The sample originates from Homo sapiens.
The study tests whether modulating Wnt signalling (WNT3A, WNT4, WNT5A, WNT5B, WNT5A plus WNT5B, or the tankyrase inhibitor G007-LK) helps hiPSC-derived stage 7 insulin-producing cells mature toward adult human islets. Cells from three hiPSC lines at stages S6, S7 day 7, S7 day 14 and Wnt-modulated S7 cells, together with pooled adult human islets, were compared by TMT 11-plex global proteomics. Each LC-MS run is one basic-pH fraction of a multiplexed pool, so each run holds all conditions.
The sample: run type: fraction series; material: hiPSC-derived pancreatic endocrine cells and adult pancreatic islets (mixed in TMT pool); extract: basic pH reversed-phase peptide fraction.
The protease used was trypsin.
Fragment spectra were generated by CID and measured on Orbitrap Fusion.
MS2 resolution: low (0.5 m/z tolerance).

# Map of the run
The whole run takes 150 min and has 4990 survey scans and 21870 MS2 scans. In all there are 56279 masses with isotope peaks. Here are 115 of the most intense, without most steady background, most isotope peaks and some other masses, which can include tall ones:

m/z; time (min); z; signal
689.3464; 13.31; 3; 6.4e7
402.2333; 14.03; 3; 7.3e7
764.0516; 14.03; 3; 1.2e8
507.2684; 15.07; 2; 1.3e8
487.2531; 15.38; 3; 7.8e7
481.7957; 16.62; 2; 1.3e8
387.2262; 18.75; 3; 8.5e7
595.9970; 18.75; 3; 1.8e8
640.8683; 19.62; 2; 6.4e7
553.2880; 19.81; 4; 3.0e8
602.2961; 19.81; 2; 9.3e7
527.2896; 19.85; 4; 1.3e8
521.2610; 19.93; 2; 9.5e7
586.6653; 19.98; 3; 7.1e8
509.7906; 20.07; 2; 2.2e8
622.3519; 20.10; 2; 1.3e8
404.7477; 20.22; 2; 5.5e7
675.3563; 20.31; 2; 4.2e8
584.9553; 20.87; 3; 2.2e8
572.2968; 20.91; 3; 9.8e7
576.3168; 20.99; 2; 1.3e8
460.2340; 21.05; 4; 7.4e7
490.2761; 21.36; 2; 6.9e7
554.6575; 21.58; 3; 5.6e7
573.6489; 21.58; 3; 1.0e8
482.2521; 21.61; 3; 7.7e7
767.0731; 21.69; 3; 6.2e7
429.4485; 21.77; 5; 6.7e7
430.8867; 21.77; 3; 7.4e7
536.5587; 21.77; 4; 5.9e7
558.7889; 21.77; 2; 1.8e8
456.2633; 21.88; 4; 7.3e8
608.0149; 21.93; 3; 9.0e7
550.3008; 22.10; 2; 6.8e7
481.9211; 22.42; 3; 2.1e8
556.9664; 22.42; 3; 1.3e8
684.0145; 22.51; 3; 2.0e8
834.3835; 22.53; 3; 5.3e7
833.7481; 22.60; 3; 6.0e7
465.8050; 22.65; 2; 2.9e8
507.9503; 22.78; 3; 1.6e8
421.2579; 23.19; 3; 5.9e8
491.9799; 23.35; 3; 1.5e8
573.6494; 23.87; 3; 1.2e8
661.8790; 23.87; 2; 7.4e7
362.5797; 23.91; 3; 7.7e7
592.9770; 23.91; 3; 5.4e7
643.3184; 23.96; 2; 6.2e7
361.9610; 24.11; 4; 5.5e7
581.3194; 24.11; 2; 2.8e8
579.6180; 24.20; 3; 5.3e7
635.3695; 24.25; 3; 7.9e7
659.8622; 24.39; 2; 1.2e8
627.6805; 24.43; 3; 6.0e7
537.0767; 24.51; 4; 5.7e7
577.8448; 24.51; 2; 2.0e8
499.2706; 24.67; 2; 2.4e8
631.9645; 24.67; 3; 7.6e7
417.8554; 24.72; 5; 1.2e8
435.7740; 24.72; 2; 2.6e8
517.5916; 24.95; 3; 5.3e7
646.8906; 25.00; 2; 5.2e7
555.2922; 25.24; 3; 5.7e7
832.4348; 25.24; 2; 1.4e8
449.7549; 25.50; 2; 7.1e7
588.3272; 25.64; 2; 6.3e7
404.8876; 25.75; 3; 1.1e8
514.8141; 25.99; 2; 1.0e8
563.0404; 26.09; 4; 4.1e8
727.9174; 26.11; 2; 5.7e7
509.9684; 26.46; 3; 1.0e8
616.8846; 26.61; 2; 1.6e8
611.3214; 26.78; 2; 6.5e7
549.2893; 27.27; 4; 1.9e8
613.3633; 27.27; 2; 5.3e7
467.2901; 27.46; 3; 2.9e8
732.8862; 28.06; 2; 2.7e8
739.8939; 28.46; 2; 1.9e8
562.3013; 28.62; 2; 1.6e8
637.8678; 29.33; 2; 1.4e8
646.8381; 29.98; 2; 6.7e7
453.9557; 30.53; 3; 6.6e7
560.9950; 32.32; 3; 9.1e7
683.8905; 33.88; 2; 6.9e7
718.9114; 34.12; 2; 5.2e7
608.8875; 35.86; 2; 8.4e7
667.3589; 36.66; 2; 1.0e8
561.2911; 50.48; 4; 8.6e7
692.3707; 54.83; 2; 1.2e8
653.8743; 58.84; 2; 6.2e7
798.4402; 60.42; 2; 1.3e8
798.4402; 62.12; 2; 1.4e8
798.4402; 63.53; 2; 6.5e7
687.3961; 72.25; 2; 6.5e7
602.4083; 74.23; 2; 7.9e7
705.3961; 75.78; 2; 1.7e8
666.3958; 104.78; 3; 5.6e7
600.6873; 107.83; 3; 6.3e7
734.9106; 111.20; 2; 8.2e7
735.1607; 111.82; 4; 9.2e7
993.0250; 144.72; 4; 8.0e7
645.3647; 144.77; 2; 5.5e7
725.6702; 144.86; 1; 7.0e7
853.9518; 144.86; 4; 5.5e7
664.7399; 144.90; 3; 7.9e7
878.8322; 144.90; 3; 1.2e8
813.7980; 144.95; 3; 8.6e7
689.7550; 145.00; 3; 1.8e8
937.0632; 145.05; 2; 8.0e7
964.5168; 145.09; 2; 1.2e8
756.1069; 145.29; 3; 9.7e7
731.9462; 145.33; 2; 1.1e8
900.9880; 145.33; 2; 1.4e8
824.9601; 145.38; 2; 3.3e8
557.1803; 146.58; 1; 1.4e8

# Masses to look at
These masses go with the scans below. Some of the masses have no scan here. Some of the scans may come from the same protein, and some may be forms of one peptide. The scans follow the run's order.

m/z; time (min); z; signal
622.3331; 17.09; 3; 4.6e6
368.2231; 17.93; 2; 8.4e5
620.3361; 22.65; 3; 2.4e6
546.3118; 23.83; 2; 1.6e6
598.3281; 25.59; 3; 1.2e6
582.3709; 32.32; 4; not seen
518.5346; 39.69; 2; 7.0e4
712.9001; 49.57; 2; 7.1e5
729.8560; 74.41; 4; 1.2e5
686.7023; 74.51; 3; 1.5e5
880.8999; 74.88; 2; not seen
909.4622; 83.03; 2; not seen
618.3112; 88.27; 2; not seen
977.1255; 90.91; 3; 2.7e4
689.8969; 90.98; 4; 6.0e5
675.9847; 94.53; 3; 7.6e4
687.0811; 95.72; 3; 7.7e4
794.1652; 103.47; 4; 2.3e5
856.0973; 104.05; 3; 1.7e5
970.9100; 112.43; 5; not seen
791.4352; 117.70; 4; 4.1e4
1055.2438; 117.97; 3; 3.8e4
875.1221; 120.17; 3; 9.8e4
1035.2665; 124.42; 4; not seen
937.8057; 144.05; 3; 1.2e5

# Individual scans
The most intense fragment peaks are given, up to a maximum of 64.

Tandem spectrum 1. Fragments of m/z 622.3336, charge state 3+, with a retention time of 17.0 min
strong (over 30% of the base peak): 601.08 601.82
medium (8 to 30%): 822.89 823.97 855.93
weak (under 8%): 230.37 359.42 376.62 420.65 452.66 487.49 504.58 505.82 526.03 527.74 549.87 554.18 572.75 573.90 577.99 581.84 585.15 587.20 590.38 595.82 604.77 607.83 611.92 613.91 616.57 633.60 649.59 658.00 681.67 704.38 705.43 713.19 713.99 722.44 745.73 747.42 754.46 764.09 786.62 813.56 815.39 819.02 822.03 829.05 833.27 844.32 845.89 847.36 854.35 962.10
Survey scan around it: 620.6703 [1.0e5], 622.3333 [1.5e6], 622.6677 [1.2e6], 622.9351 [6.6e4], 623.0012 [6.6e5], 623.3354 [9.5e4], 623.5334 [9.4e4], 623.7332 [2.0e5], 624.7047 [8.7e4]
Annotation: 376.62 y1, 504.58 y2
Putative IDs: {"[TMT6plex]-EQLM[Oxidation]REEAEQK[TMT6plex]": 0.90}
Protein: Caprin-1 (CAPRIN1, Q14444)

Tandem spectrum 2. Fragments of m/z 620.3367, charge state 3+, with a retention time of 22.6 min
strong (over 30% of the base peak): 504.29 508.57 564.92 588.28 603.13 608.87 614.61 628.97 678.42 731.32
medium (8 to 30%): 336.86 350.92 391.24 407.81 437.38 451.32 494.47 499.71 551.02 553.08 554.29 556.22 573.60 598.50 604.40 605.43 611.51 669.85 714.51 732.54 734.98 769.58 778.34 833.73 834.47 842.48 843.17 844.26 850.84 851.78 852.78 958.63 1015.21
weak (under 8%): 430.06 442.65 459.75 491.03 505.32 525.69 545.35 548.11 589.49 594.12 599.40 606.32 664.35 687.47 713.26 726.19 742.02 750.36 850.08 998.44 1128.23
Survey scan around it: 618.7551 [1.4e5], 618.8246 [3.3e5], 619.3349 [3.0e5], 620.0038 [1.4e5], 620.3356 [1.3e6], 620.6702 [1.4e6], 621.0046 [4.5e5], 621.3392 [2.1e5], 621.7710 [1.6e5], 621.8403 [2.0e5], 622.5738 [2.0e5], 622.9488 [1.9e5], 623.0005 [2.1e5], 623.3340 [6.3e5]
Annotation: 350.92 b4^2+, 391.24 y3, 407.81 b5^2+, 451.32 b6^2+, 504.29 y4, 505.32 y4 iso1, 508.57 b7^2+, 564.92 b8^2+, 603.13 y5, 614.61 precursor-H2O^3+, 628.97 b9^2+, 678.42 b10^2+, 713.26 y6-H2O, 731.32 y6, 734.98 b11^2+, 769.58 b12-H2O^2+, 778.34 b12^2+, 843.17 b13^2+, 844.26 y7, 958.63 y8, 998.44 b7-NH3
Putative IDs: {"[TMT6plex]-RANENSNIQVLSER": 0.99}
Protein: Pre-mRNA 3'-end-processing factor FIP1 (FIP1L1, Q6UN15)

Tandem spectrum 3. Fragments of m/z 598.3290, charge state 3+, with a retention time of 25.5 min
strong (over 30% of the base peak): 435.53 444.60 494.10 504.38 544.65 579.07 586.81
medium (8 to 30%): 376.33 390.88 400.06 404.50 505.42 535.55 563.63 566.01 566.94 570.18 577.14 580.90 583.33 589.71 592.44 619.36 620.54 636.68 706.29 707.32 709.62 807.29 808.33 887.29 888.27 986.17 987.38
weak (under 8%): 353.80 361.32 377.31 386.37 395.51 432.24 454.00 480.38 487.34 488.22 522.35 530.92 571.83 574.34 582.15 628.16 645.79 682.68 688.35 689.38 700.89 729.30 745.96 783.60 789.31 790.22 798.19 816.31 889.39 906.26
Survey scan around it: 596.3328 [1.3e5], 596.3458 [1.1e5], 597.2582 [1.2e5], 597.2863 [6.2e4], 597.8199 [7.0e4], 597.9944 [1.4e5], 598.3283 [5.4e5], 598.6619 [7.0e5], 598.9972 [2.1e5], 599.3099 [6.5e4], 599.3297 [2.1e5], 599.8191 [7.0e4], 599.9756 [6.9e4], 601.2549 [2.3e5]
Annotation: 376.33 y1, 377.31 y1 iso1, 432.24 a2, 435.53 b7-H2O^2+, 444.60 b7^2+, 454.00 y6^2+, 494.10 b8^2+, 504.38 y2, 505.42 y2 iso1, 544.65 b9^2+, 579.07 b10-H2O^2+, 583.33 y9^2+, 592.44 precursor-H2O^3+, 619.36 y3, 620.54 y3 iso1, 628.16 b4, 688.35 y4-H2O, 706.29 y4, 707.32 y4 iso1, 709.62 b12^2+ or y12-NH3^2+, 729.30 b5, 789.31 y5-H2O, 807.29 y5, 808.33 y5 iso1, 816.31 b6, 887.29 b7
Putative IDs: {"[TMT6plex]-ETPATSAVTSDQK[TMT6plex]": 0.99}
Protein: Protein FAM234B (FAM234B, A2RU67)

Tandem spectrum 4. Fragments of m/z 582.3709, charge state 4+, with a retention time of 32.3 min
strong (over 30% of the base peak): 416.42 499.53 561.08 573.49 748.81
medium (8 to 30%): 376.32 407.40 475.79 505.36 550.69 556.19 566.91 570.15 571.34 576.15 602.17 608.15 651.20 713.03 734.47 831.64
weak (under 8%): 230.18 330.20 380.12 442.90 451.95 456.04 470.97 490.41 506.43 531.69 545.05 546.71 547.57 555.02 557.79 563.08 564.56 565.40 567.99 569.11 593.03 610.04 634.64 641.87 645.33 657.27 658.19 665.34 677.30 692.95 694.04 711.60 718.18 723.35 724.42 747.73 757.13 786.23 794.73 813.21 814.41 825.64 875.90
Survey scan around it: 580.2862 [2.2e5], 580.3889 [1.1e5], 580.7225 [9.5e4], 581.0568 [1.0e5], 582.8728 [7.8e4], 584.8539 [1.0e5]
Annotation: 376.32 y1, 416.42 y6^2+, 475.79 b8^3+, 499.53 b9^3+, 505.36 y2, 506.43 y2 iso1, 550.69 b11^3+, 608.15 b13^3+, 651.20 b14^3+, 713.03 b8^2+, 734.47 y5, 748.81 b9^2+, 825.64 b11^2+, 831.64 y6
Putative IDs: {"[TMT6plex]-VK[TMT6plex]K[TMT6plex]PAAAAAPGTAEK[TMT6plex]": 0.99}
Protein: Serpin H1 (SERPINH1, P50454)

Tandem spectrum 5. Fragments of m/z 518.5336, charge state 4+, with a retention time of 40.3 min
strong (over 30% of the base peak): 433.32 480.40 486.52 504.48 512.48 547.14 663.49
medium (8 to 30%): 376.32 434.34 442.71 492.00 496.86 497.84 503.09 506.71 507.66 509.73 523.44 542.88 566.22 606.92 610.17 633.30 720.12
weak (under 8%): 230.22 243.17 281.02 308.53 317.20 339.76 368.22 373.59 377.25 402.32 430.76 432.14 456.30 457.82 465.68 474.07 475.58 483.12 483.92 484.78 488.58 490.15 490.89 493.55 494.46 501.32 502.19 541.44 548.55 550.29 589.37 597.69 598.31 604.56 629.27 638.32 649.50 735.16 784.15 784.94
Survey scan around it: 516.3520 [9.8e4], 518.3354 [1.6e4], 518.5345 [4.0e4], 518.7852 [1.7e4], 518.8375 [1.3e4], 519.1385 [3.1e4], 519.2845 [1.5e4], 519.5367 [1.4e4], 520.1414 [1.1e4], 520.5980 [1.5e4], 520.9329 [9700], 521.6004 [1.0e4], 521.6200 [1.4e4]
Annotation: 376.32 y1, 377.25 y1 iso1, 433.32 y2, 434.34 y2 iso1, 442.71 b10^3+, 480.40 b11^3+, 504.48 y3, 523.44 b12^3+, 547.14 b13^3+, 566.22 b14^3+, 606.92 b9^2+, 633.30 y4 or y10^2+, 663.49 b10^2+, 720.12 b11^2+
Putative IDs: {"[TMT6plex]-HC[Carbamidomethyl]HAAAATYILEAGK[TMT6plex]": 0.80}
Protein: COMM domain-containing protein 3 (COMMD3, Q9UBI1), if the peptide is right

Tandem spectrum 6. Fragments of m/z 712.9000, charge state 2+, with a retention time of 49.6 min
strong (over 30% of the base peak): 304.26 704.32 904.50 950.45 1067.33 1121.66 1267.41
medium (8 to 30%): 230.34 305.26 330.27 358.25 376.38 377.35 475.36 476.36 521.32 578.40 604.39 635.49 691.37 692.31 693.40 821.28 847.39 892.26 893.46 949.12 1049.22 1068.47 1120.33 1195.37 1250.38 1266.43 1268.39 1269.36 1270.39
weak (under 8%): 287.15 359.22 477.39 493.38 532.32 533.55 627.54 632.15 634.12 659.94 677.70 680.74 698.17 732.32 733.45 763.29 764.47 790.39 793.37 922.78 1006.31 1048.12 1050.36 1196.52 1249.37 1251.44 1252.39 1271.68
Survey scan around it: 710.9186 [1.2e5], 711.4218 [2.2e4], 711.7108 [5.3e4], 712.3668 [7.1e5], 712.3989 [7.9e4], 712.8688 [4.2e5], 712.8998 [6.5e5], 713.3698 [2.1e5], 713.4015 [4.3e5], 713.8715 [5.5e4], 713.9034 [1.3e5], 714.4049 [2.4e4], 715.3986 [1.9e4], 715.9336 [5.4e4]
Annotation: 330.27 a1, 358.25 b1, 376.38 y1, 475.36 y2, 476.36 y2 iso1, 493.38 a2, 521.32 b2, 578.40 b3, 604.39 y3, 704.32 precursor-H2O^2+, 790.39 y4, 793.37 a5, 821.28 b5, 847.39 y5, 904.50 y6, 950.45 b6
Putative IDs: {"[TMT6plex]-QYGGWEVK[TMT6plex]": 0.99}
Protein: Exocyst complex component 2 (EXOC2, Q96KP1)

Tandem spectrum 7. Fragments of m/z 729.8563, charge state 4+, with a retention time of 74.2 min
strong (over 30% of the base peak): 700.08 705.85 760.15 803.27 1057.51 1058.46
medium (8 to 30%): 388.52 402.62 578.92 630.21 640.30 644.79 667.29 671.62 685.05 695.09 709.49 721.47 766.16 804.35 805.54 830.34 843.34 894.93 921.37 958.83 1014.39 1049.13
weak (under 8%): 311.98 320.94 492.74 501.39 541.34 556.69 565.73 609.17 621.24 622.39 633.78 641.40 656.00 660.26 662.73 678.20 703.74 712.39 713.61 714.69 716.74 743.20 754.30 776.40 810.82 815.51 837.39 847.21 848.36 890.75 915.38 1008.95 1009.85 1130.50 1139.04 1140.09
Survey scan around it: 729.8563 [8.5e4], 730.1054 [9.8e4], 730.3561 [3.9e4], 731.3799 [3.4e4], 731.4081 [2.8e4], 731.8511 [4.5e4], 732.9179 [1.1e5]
Annotation: 402.62 b5^2+, 501.39 b7^2+, 541.34 b3, 622.39 b4-H2O, 630.21 b9^2+, 640.30 b4, 641.40 b4 iso1, 644.79 y11^2+, 760.15 y19^3+, 803.27 b5, 815.51 b12^2+, 830.34 y14^2+, 958.83 y16^2+, 1008.95 y17^2+, 1057.51 y18^2+, 1139.04 y19^2+
Putative IDs: {"[TMT6plex]-HSSVYPTQEELEAVQNM[Oxidation]VSHTER": 0.90}
Protein: Interleukin enhancer-binding factor 3 (ILF3, Q12906)

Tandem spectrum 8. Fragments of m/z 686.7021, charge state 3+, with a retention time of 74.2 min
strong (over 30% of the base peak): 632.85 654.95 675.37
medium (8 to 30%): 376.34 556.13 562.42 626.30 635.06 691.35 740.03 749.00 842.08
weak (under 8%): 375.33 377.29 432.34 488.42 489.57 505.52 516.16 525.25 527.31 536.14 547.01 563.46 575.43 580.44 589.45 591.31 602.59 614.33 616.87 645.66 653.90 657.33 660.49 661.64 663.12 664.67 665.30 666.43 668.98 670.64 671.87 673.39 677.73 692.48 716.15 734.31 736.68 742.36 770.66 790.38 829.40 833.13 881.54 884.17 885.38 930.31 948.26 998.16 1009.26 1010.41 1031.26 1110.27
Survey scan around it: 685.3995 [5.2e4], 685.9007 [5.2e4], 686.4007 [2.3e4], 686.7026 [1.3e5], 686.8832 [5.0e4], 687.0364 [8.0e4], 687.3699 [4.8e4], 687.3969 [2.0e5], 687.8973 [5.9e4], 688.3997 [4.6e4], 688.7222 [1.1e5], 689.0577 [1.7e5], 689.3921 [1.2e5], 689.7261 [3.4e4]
Annotation: 376.34 y1, 377.29 y1 iso1, 525.25 y7^2+, 556.13 b8^2+, 562.42 y2, 563.46 y2 iso1, 589.45 y8^2+, 626.30 b10-H2O^2+ or b10-NH3^2+, 635.06 b10^2+, 673.39 y3-H2O, 675.37 b11-H2O^2+, 691.35 y3, 692.48 y3 iso1, 734.31 b5, 740.03 b12-H2O^2+, 749.00 b12^2+, 790.38 y4, 842.08 b13^2+, 881.54 b6
Putative IDs: {"[TMT6plex]-TSSQTFQTGTVEWK[TMT6plex]": 0.99}
Protein: Peptide-N(4)-(N-acetyl-beta-glucosaminyl)asparagine amidase (NGLY1, Q96IV0)

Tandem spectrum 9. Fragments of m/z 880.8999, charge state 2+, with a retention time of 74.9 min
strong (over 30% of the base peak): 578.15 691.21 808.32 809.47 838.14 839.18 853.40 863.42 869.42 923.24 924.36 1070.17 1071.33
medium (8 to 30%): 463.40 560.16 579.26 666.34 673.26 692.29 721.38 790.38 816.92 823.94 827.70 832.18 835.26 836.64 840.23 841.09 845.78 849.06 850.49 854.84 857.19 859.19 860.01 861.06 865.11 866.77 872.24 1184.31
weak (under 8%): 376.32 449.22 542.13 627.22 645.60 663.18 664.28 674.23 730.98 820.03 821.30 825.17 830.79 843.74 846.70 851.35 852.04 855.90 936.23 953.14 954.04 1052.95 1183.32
Annotation: 376.32 y1, 463.40 y2, 560.16 b5-H2O, 578.15 b5, 579.26 b5 iso1, 663.18 a6, 673.26 b6-H2O, 691.21 b6, 692.29 b6 iso1, 721.38 y10-H2O^2+, 790.38 y5-H2O, 808.32 y5, 838.14 b7, 923.24 y6, 953.14 b8, 1070.17 y7, 1183.32 y8
Putative IDs: {"[Acetyl]-SGDEM[Oxidation]IFDPTM[Oxidation]SK[TMT6plex]": 0.99}
Protein: Eukaryotic translation initiation factor 2 subunit 2 (EIF2S2, P20042)

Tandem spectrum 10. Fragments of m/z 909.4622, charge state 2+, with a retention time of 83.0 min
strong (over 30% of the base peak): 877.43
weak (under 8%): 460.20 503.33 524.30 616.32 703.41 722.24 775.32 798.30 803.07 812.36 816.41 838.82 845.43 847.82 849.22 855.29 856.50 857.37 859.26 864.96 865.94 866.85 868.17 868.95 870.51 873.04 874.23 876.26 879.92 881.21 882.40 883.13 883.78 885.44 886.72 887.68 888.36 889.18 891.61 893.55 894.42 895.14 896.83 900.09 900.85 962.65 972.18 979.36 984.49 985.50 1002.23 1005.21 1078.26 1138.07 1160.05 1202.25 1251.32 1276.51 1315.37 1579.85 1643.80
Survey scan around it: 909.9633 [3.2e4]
Annotation: 503.33 b3, 616.32 b4, 703.41 b5, 798.30 b6-H2O, 816.41 b6, 979.36 b7, 1002.23 y8, 1643.80 b13
Putative IDs: {"[TMT6plex]-SSVISIYVSESM[Oxidation]DR": 0.90}
Protein: Desmoglein-2 (DSG2, Q14126)

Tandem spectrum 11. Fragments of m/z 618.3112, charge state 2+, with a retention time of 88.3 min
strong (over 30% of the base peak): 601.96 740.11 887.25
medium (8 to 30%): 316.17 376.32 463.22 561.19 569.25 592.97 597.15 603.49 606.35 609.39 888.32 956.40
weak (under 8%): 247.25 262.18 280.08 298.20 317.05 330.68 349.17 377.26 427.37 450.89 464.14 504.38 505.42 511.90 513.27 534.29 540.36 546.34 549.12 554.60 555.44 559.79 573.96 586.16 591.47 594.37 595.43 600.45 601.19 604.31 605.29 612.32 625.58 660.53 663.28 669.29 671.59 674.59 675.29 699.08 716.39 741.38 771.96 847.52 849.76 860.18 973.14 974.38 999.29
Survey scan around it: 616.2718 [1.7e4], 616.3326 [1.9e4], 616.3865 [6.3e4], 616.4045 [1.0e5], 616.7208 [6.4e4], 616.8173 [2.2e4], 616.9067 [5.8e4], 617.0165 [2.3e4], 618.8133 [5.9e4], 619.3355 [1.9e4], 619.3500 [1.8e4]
Annotation: nothing assigned
Putative IDs: no peptide assigned

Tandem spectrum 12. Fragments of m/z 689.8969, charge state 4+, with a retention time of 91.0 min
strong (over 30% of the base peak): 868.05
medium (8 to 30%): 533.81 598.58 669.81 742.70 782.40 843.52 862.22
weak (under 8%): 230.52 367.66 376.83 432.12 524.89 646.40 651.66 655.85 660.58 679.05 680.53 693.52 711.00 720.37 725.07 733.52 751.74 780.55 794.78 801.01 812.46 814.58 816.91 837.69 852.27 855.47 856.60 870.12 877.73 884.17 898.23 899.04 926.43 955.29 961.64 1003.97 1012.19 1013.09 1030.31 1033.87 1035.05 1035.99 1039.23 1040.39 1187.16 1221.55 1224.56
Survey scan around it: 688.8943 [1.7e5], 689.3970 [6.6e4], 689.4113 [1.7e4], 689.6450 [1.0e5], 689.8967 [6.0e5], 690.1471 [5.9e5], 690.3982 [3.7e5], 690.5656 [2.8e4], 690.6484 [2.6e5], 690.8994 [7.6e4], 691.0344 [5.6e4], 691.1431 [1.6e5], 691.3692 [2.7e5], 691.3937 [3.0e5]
Annotation: 669.81 y11^3+, 720.37 y8^2+, 782.40 b10^2+, 961.64 b7
Putative IDs: {"[TMT6plex]-STDFAPIK[TMT6plex]EDFGQEK[TMT6plex]K[TMT6plex]": 0.99}
Protein: Microtubule-associated protein 1B (MAP1B, P46821)

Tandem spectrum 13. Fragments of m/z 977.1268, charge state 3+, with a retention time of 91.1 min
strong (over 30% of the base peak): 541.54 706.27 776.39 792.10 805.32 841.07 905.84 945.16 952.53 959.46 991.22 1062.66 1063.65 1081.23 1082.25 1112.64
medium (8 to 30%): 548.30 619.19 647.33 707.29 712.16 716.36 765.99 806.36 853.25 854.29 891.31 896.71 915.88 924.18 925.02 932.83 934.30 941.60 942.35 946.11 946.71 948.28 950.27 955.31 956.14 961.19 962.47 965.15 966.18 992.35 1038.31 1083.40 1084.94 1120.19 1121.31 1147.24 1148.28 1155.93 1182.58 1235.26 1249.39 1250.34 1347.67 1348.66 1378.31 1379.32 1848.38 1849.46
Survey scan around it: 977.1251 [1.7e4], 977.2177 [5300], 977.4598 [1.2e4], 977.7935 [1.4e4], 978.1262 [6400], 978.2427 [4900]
Annotation: 541.54 b7^2+, 619.19 y6, 647.33 b9^2+, 706.27 y7, 707.29 y7 iso1, 716.36 b4, 776.39 b11^2+, 805.32 y8, 806.36 y8 iso1, 841.07 b12^2+, 853.25 b5, 905.84 b13^2+, 934.30 y9, 948.28 b6-H2O, 966.18 b6, 991.22 y10, 992.35 y10 iso1, 1062.66 b16^2+, 1081.23 b7, 1082.25 b7 iso1, 1112.64 b17^2+, 1120.19 y11, 1121.31 y11 iso1, 1155.93 b18^2+, 1182.58 b19-H2O^2+, 1235.26 b20^2+, 1249.39 y12, 1250.34 y12 iso1, 1378.31 y13, 1379.32 y13 iso1, 1848.38 y17, 1849.46 y17 iso1
Putative IDs: {"[TMT6plex]-LLMEHLDPDEEEEEGEVSASTNAR": 0.99}
Protein: Nipped-B-like protein (NIPBL, Q6KC79)

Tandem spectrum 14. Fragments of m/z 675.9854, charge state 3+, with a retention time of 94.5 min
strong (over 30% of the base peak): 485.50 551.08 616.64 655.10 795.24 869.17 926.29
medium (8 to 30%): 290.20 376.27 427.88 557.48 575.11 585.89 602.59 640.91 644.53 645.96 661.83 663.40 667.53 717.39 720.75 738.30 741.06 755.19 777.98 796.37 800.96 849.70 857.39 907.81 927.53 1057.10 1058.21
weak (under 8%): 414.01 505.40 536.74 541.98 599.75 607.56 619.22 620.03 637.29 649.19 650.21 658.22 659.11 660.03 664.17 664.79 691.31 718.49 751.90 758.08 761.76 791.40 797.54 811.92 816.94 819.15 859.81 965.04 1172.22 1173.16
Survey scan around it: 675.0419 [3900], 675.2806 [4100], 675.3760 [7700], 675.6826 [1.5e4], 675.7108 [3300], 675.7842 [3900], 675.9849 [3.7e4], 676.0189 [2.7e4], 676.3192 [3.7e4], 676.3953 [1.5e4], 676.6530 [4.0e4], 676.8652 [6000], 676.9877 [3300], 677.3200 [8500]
Annotation: 290.20 y2, 427.88 b5^2+, 485.50 b6^2+, 551.08 b7^2+, 557.48 b3, 616.64 b8^2+, 655.10 y11^2+, 663.40 y5-H2O, 717.39 b4, 718.49 b4 iso1, 738.30 y6, 755.19 b11^2+, 795.24 y7, 796.37 y7 iso1, 869.17 b13^2+, 926.29 y8 or b14^2+, 1172.22 y10, 1173.16 y10 iso1
Putative IDs: {"[TMT6plex]-TLLC[Carbamidomethyl]HDMMGGYLDDR": 0.99}
Protein: Cytosolic endo-beta-N-acetylglucosaminidase (ENGASE, Q8NFI3)

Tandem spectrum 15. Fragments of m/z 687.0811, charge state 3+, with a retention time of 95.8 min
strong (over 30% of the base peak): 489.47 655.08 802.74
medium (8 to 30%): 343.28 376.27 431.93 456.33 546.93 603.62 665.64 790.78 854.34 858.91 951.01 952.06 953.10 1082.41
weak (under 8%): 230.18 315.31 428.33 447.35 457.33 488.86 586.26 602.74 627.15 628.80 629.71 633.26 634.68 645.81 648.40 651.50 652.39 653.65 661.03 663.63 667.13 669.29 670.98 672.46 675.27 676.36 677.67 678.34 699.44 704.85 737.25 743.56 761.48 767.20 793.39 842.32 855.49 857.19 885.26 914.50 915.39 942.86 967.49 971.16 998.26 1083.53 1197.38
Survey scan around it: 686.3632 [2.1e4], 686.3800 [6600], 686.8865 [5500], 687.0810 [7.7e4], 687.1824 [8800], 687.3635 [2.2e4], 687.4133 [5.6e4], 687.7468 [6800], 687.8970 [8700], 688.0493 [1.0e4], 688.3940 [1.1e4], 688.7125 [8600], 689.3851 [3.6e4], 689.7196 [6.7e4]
Annotation: 315.31 a1, 343.28 b1, 376.27 y1, 428.33 a2, 431.93 y3^2+, 456.33 b2, 457.33 b2 iso1, 489.47 y4^2+, 546.93 y5^2+, 603.62 y6^2+, 661.03 y7^2+, 802.74 y10^2+, 858.91 y11^2+
Putative IDs: {"[TMT6plex]-LIPVSDIN[Deamidated]DK[TMT6plex]EK[TMT6plex]": 0.99}
Protein: Amidophosphoribosyltransferase (PPAT, Q06203)

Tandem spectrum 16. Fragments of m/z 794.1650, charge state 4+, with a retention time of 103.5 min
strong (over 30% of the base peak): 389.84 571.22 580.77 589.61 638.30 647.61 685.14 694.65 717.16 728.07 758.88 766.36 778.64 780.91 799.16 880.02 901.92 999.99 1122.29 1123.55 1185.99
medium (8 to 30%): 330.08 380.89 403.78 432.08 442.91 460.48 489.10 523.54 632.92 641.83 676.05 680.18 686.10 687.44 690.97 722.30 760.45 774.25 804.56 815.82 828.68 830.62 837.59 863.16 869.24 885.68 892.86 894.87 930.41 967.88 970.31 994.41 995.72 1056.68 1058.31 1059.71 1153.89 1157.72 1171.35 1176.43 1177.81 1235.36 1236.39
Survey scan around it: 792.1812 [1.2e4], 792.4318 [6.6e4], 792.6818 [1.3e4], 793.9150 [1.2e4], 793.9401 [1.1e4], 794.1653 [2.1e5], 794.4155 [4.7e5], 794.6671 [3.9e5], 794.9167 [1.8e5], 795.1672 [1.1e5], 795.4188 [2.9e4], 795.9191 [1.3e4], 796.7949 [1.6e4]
Annotation: 758.88 b13^2+, 804.56 b5, 828.68 b15-H2O^2+, 837.59 b15^2+, 885.68 b23^3+ or y15-H2O^2+, 894.87 y15^2+, 901.92 b16^2+, 970.31 b17^2+, 994.41 y8, 999.99 y17^2+, 1056.68 y18^2+, 1122.29 y9, 1185.99 y22^2+
Putative IDs: {"[TMT6plex]-VIQPHGGGSNPLEGTQHLQDVPYVM[Oxidation]VR": 0.98}
Protein: Desmoglein-2 (DSG2, Q14126)

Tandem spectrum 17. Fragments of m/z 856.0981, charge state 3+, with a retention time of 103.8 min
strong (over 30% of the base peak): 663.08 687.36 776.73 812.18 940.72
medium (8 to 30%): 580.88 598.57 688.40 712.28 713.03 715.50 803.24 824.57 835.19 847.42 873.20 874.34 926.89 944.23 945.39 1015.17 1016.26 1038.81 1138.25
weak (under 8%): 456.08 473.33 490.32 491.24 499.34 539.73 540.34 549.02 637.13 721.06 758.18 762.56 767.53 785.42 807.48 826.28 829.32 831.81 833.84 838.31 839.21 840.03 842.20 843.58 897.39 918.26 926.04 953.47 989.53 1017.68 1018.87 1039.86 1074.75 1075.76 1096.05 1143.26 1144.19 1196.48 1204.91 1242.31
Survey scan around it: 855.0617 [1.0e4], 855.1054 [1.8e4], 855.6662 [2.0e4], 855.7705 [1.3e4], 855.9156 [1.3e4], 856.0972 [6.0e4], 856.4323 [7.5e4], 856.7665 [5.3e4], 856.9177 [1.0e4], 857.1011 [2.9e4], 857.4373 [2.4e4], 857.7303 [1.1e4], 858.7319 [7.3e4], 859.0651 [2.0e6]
Annotation: 491.24 y5, 598.57 b9^2+, 663.08 b10^2+, 687.36 y7, 688.40 y7 iso1, 712.28 b11^2+, 776.73 b12^2+, 785.42 y15^2+, 803.24 b13-NH3^2+ or b13-H2O^2+, 812.18 b13^2+, 847.42 b14^2+, 873.20 y8, 874.34 y8 iso1, 940.72 b15^2+, 944.23 y9, 945.39 y9 iso1, 1015.17 y10, 1038.81 b17^2+, 1143.26 y11, 1144.19 y11 iso1, 1196.48 b21^2+, 1242.31 y12
Putative IDs: {"[TMT6plex]-GLEDHESVVEVQAAWPVGGDSR": 0.99}
Protein: Growth factor receptor-bound protein 7 (GRB7, Q14451)

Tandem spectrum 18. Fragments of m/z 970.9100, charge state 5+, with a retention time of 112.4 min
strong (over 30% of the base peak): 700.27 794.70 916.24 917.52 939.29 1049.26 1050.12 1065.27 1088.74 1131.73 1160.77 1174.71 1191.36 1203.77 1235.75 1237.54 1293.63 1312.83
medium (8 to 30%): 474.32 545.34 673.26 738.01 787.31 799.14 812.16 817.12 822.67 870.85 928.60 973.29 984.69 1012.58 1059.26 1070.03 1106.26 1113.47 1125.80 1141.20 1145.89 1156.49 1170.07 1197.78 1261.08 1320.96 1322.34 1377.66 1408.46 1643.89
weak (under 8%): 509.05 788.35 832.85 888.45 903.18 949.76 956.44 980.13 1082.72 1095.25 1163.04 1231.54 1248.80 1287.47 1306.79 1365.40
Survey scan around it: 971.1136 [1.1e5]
Annotation: 474.32 b2, 509.05 y6^2+, 545.34 b3, 673.26 b4, 787.31 b5, 788.35 b5 iso1, 794.70 y18^3+, 822.67 y13^2+, 832.85 y19^3+, 888.45 a6, 916.24 b6, 956.44 b7-NH3, 973.29 b7, 1065.27 y23^3+, 1070.03 b24^3+, 1088.74 y24^3+, 1106.26 y16^2+, 1113.47 b17^2+ or a9, 1131.73 y25^3+, 1160.77 y26^3+, 1191.36 y18^2+, 1203.77 y27^3+, 1235.75 b19^2+, 1237.54 y28^3+, 1248.80 y19^2+, 1261.08 y29^3+, 1293.63 y30^3+, 1312.83 y31^3+ or y20^2+, 1320.96 b21^2+, 1322.34 b32^3+, 1377.66 b22^2+, 1643.89 y13
Putative IDs: {"[TMT6plex]-DEAQNEGPATESEAPLK[TMT6plex]EDGLLPK[TMT6plex]PLSSGGEEEEK[TMT6plex]PR": 0.99}
Protein: Cell cycle and apoptosis regulator protein 2 (CCAR2, Q8N163)

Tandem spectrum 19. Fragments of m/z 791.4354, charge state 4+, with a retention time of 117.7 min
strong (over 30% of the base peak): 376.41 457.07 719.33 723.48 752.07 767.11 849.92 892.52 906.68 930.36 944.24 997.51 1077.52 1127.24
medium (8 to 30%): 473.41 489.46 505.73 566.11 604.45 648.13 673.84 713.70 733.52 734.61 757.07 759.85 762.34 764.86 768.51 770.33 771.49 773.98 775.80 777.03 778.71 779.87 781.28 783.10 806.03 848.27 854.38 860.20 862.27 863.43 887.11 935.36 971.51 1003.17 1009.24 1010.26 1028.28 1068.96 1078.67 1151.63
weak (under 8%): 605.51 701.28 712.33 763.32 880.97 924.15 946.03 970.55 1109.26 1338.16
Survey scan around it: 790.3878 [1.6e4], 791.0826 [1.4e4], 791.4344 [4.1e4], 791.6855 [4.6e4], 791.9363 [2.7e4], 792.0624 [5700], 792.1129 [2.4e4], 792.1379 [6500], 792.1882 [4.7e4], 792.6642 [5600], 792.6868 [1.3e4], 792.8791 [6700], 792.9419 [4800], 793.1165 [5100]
Annotation: 376.41 y1, 489.46 y2, 566.11 b6^2+, 604.45 y3, 605.51 y3 iso1, 733.52 y4, 734.61 y4 iso1, 783.10 y11^2+, 849.92 b12^2+, 860.20 y13^2+, 906.68 b13^2+, 971.51 b14^2+, 1028.28 b15^2+, 1077.52 b16^2+, 1151.63 b17^2+, 1338.16 b20^2+
Putative IDs: {"[TMT6plex]-TK[TMT6plex]LESLSQVGPVNENVM[Oxidation]EEDLK[TMT6plex]": 0.99}
Protein: Zinc finger protein 638 (ZNF638, Q14966)

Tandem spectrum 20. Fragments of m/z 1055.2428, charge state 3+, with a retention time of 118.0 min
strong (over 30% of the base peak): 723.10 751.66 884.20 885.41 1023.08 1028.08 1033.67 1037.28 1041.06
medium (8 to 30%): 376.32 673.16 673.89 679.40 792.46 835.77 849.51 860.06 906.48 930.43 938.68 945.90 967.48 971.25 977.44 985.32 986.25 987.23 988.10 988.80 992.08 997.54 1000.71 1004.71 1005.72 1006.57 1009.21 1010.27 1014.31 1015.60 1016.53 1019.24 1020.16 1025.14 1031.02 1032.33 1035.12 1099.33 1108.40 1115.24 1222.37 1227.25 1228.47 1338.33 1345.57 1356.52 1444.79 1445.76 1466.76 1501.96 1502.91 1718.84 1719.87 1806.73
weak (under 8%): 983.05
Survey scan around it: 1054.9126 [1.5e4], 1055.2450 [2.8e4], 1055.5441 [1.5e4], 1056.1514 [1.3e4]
Annotation: 376.32 y1, 723.10 b9^2+, 751.66 b10^2+, 849.51 b12^2+, 860.06 y13^2+, 906.48 b13^2+, 930.43 b4, 971.25 b14^2+, 1019.24 b15-H2O^2+, 1028.08 b15^2+, 1108.40 y7 or y18-H2O^2+, 1444.79 b9, 1445.76 b9 iso1, 1501.96 b10, 1718.84 y13, 1719.87 y13 iso1
Putative IDs: {"[TMT6plex]-TK[TMT6plex]LESLSQVGPVNENVM[Oxidation]EEDLK[TMT6plex] via the M+1 peak": 0.85, "[TMT6plex]-TK[TMT6plex]LESLSQVGPVNEN[Deamidated]VM[Oxidation]EEDLK[TMT6plex]": 0.10}
Protein: Zinc finger protein 638 (ZNF638, Q14966)

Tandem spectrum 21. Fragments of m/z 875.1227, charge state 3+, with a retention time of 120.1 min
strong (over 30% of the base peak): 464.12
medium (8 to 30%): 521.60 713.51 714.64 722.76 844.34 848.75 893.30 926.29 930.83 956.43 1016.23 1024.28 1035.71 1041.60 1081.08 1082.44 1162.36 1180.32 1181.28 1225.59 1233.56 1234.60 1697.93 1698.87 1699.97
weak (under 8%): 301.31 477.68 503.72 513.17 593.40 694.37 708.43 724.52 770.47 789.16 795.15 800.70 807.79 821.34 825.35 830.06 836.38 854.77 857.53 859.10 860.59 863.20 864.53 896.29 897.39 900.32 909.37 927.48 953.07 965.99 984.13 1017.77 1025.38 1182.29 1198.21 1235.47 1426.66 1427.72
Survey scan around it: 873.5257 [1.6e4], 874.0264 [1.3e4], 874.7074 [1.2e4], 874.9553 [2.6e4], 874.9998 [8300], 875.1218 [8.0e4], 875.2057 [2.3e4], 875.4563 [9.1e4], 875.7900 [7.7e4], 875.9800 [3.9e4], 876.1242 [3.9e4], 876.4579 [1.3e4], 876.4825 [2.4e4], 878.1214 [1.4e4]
Annotation: 464.12 b2, 521.60 y10^2+, 694.37 b4, 713.51 y7 or y14-H2O^2+, 722.76 y14^2+, 825.35 b5, 864.53 y18^2+, 896.29 b6, 897.39 b6 iso1, 909.37 y9-NH3, 926.29 y9, 956.43 y20-H2O^2+ or b17^2+, 1016.23 y21^2+, 1024.28 b8, 1025.38 b8 iso1, 1041.60 y10, 1162.36 b10-H2O or y23^2+, 1180.32 b10, 1181.28 b10 iso1, 1225.59 b23^2+, 1426.66 y14-NH3, 1427.72 y14-NH3 iso1
Putative IDs: {"[TMT6plex]-AYETMAGAGVPFSAN[Deamidated]GRPLASGIR": 0.90}
Protein: Metastasis-associated protein MTA2 (MTA2, O94776)

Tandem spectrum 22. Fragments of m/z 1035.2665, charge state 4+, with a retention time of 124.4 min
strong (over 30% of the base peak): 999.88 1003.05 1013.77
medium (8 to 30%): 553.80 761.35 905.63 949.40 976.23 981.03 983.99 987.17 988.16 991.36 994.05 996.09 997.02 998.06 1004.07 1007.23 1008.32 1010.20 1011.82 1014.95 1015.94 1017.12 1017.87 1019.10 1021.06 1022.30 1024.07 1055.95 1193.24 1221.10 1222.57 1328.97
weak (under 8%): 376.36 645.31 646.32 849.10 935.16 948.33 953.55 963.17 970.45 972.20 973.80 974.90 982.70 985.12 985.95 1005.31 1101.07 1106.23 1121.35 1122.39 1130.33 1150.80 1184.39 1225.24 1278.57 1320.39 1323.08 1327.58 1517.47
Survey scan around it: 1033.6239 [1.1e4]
Annotation: 376.36 y1, 553.80 y6^2+, 645.31 b4, 761.35 y11^2+, 849.10 b13^2+, 905.63 y14^2+, 999.88 b16^2+, 1055.95 b17^2+, 1122.39 y28^3+, 1193.24 y19^2+, 1222.57 b9, 1278.57 y21^2+
Putative IDs: {"[TMT6plex]-RGSDELFSTC[Carbamidomethyl]VTNGPFIMSSNSASAAN[Deamidated]GNDSK[TMT6plex]K[TMT6plex]": 0.40, "[TMT6plex]-RGSDELFSTC[Carbamidomethyl]VTN[Deamidated]GPFIMSSNSASAANGNDSK[TMT6plex]K[TMT6plex]": 0.25, "[TMT6plex]-RGSDELFSTC[Carbamidomethyl]VTNGPFIMSSN[Deamidated]SASAANGNDSK[TMT6plex]K[TMT6plex]": 0.20}
Protein: Polypyrimidine tract-binding protein 1 (PTBP1, P26599)

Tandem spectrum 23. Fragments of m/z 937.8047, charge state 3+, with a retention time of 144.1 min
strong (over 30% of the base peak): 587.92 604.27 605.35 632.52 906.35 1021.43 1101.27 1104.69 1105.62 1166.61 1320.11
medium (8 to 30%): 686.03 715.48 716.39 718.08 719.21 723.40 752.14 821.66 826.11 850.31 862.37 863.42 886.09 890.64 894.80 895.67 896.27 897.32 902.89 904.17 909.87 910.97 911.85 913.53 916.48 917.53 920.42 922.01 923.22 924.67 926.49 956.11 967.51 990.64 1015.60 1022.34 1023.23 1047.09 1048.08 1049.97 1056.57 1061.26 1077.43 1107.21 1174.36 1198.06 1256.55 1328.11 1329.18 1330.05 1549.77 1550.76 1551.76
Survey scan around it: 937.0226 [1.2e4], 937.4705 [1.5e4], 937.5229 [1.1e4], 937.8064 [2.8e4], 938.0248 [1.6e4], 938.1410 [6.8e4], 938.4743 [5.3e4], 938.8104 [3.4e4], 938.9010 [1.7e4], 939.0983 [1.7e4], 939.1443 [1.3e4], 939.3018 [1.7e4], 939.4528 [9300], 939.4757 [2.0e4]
Annotation: 604.27 y5, 605.35 y5 iso1, 715.48 b5, 718.08 y10^2+ or b11^2+, 862.37 b6, 863.42 b6 iso1, 1047.09 b14^2+, 1104.69 b15^2+, 1105.62 y16^2+, 1256.55 y19^2+, 1549.77 b12
Putative IDs: {"[TMT6plex]-ASLTLFC[Carbamidomethyl]PEEGDWK[TMT6plex]N[Deamidated]SNLDR": 0.60}
Protein: Microtubule-associated protein 1B (MAP1B, P46821), if the peptide is right

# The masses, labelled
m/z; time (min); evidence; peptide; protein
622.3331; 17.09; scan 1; [TMT6plex]-EQLM[Oxidation]REEAEQK[TMT6plex]; CAPRIN1
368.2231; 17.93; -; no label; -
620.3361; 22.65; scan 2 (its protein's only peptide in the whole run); [TMT6plex]-RANENSNIQVLSER; FIP1L1 (rests on one peptide)
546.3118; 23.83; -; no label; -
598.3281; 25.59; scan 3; [TMT6plex]-ETPATSAVTSDQK[TMT6plex]; FAM234B
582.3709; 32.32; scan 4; [TMT6plex]-VK[TMT6plex]K[TMT6plex]PAAAAAPGTAEK[TMT6plex]; SERPINH1
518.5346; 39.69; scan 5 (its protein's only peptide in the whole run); [TMT6plex]-HC[Carbamidomethyl]HAAAATYILEAGK[TMT6plex] (uncertain); COMMD3, if the peptide is right (rests on one peptide)
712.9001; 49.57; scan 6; [TMT6plex]-QYGGWEVK[TMT6plex]; EXOC2
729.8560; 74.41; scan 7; [TMT6plex]-HSSVYPTQEELEAVQNM[Oxidation]VSHTER; ILF3
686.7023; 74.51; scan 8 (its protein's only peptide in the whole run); [TMT6plex]-TSSQTFQTGTVEWK[TMT6plex]; NGLY1 (rests on one peptide)
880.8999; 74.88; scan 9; [Acetyl]-SGDEM[Oxidation]IFDPTM[Oxidation]SK[TMT6plex]; EIF2S2
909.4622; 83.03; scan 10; [TMT6plex]-SSVISIYVSESM[Oxidation]DR; DSG2
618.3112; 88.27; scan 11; no label; -
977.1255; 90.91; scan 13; [TMT6plex]-LLMEHLDPDEEEEEGEVSASTNAR; NIPBL
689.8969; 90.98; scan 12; [TMT6plex]-STDFAPIK[TMT6plex]EDFGQEK[TMT6plex]K[TMT6plex]; MAP1B
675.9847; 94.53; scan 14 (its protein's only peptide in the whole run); [TMT6plex]-TLLC[Carbamidomethyl]HDMMGGYLDDR; ENGASE (rests on one peptide)
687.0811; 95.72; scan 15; [TMT6plex]-LIPVSDIN[Deamidated]DK[TMT6plex]EK[TMT6plex]; PPAT
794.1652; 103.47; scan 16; [TMT6plex]-VIQPHGGGSNPLEGTQHLQDVPYVM[Oxidation]VR; DSG2
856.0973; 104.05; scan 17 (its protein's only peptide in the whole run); [TMT6plex]-GLEDHESVVEVQAAWPVGGDSR; GRB7 (rests on one peptide)
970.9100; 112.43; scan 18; [TMT6plex]-DEAQNEGPATESEAPLK[TMT6plex]EDGLLPK[TMT6plex]PLSSGGEEEEK[TMT6plex]PR; CCAR2
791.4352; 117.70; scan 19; [TMT6plex]-TK[TMT6plex]LESLSQVGPVNENVM[Oxidation]EEDLK[TMT6plex]; ZNF638
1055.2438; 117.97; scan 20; [TMT6plex]-TK[TMT6plex]LESLSQVGPVNENVM[Oxidation]EEDLK[TMT6plex] via the M+1 peak; ZNF638
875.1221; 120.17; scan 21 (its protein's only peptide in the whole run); [TMT6plex]-AYETMAGAGVPFSAN[Deamidated]GRPLASGIR; MTA2 (rests on one peptide)
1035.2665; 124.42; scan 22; [TMT6plex]-RGSDELFSTC[Carbamidomethyl]VTNGPFIMSSNSASAAN[Deamidated]GNDSK[TMT6plex]K[TMT6plex] (site uncertain); PTBP1
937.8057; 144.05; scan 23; [TMT6plex]-ASLTLFC[Carbamidomethyl]PEEGDWK[TMT6plex]N[Deamidated]SNLDR (uncertain); MAP1B, if the peptide is right

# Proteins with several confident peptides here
- Scans 10 and 16: 2 peptides of Desmoglein-2 (DSG2, Q14126). These scans cover residues 390-403 and 991-1017 of its 1118 residues.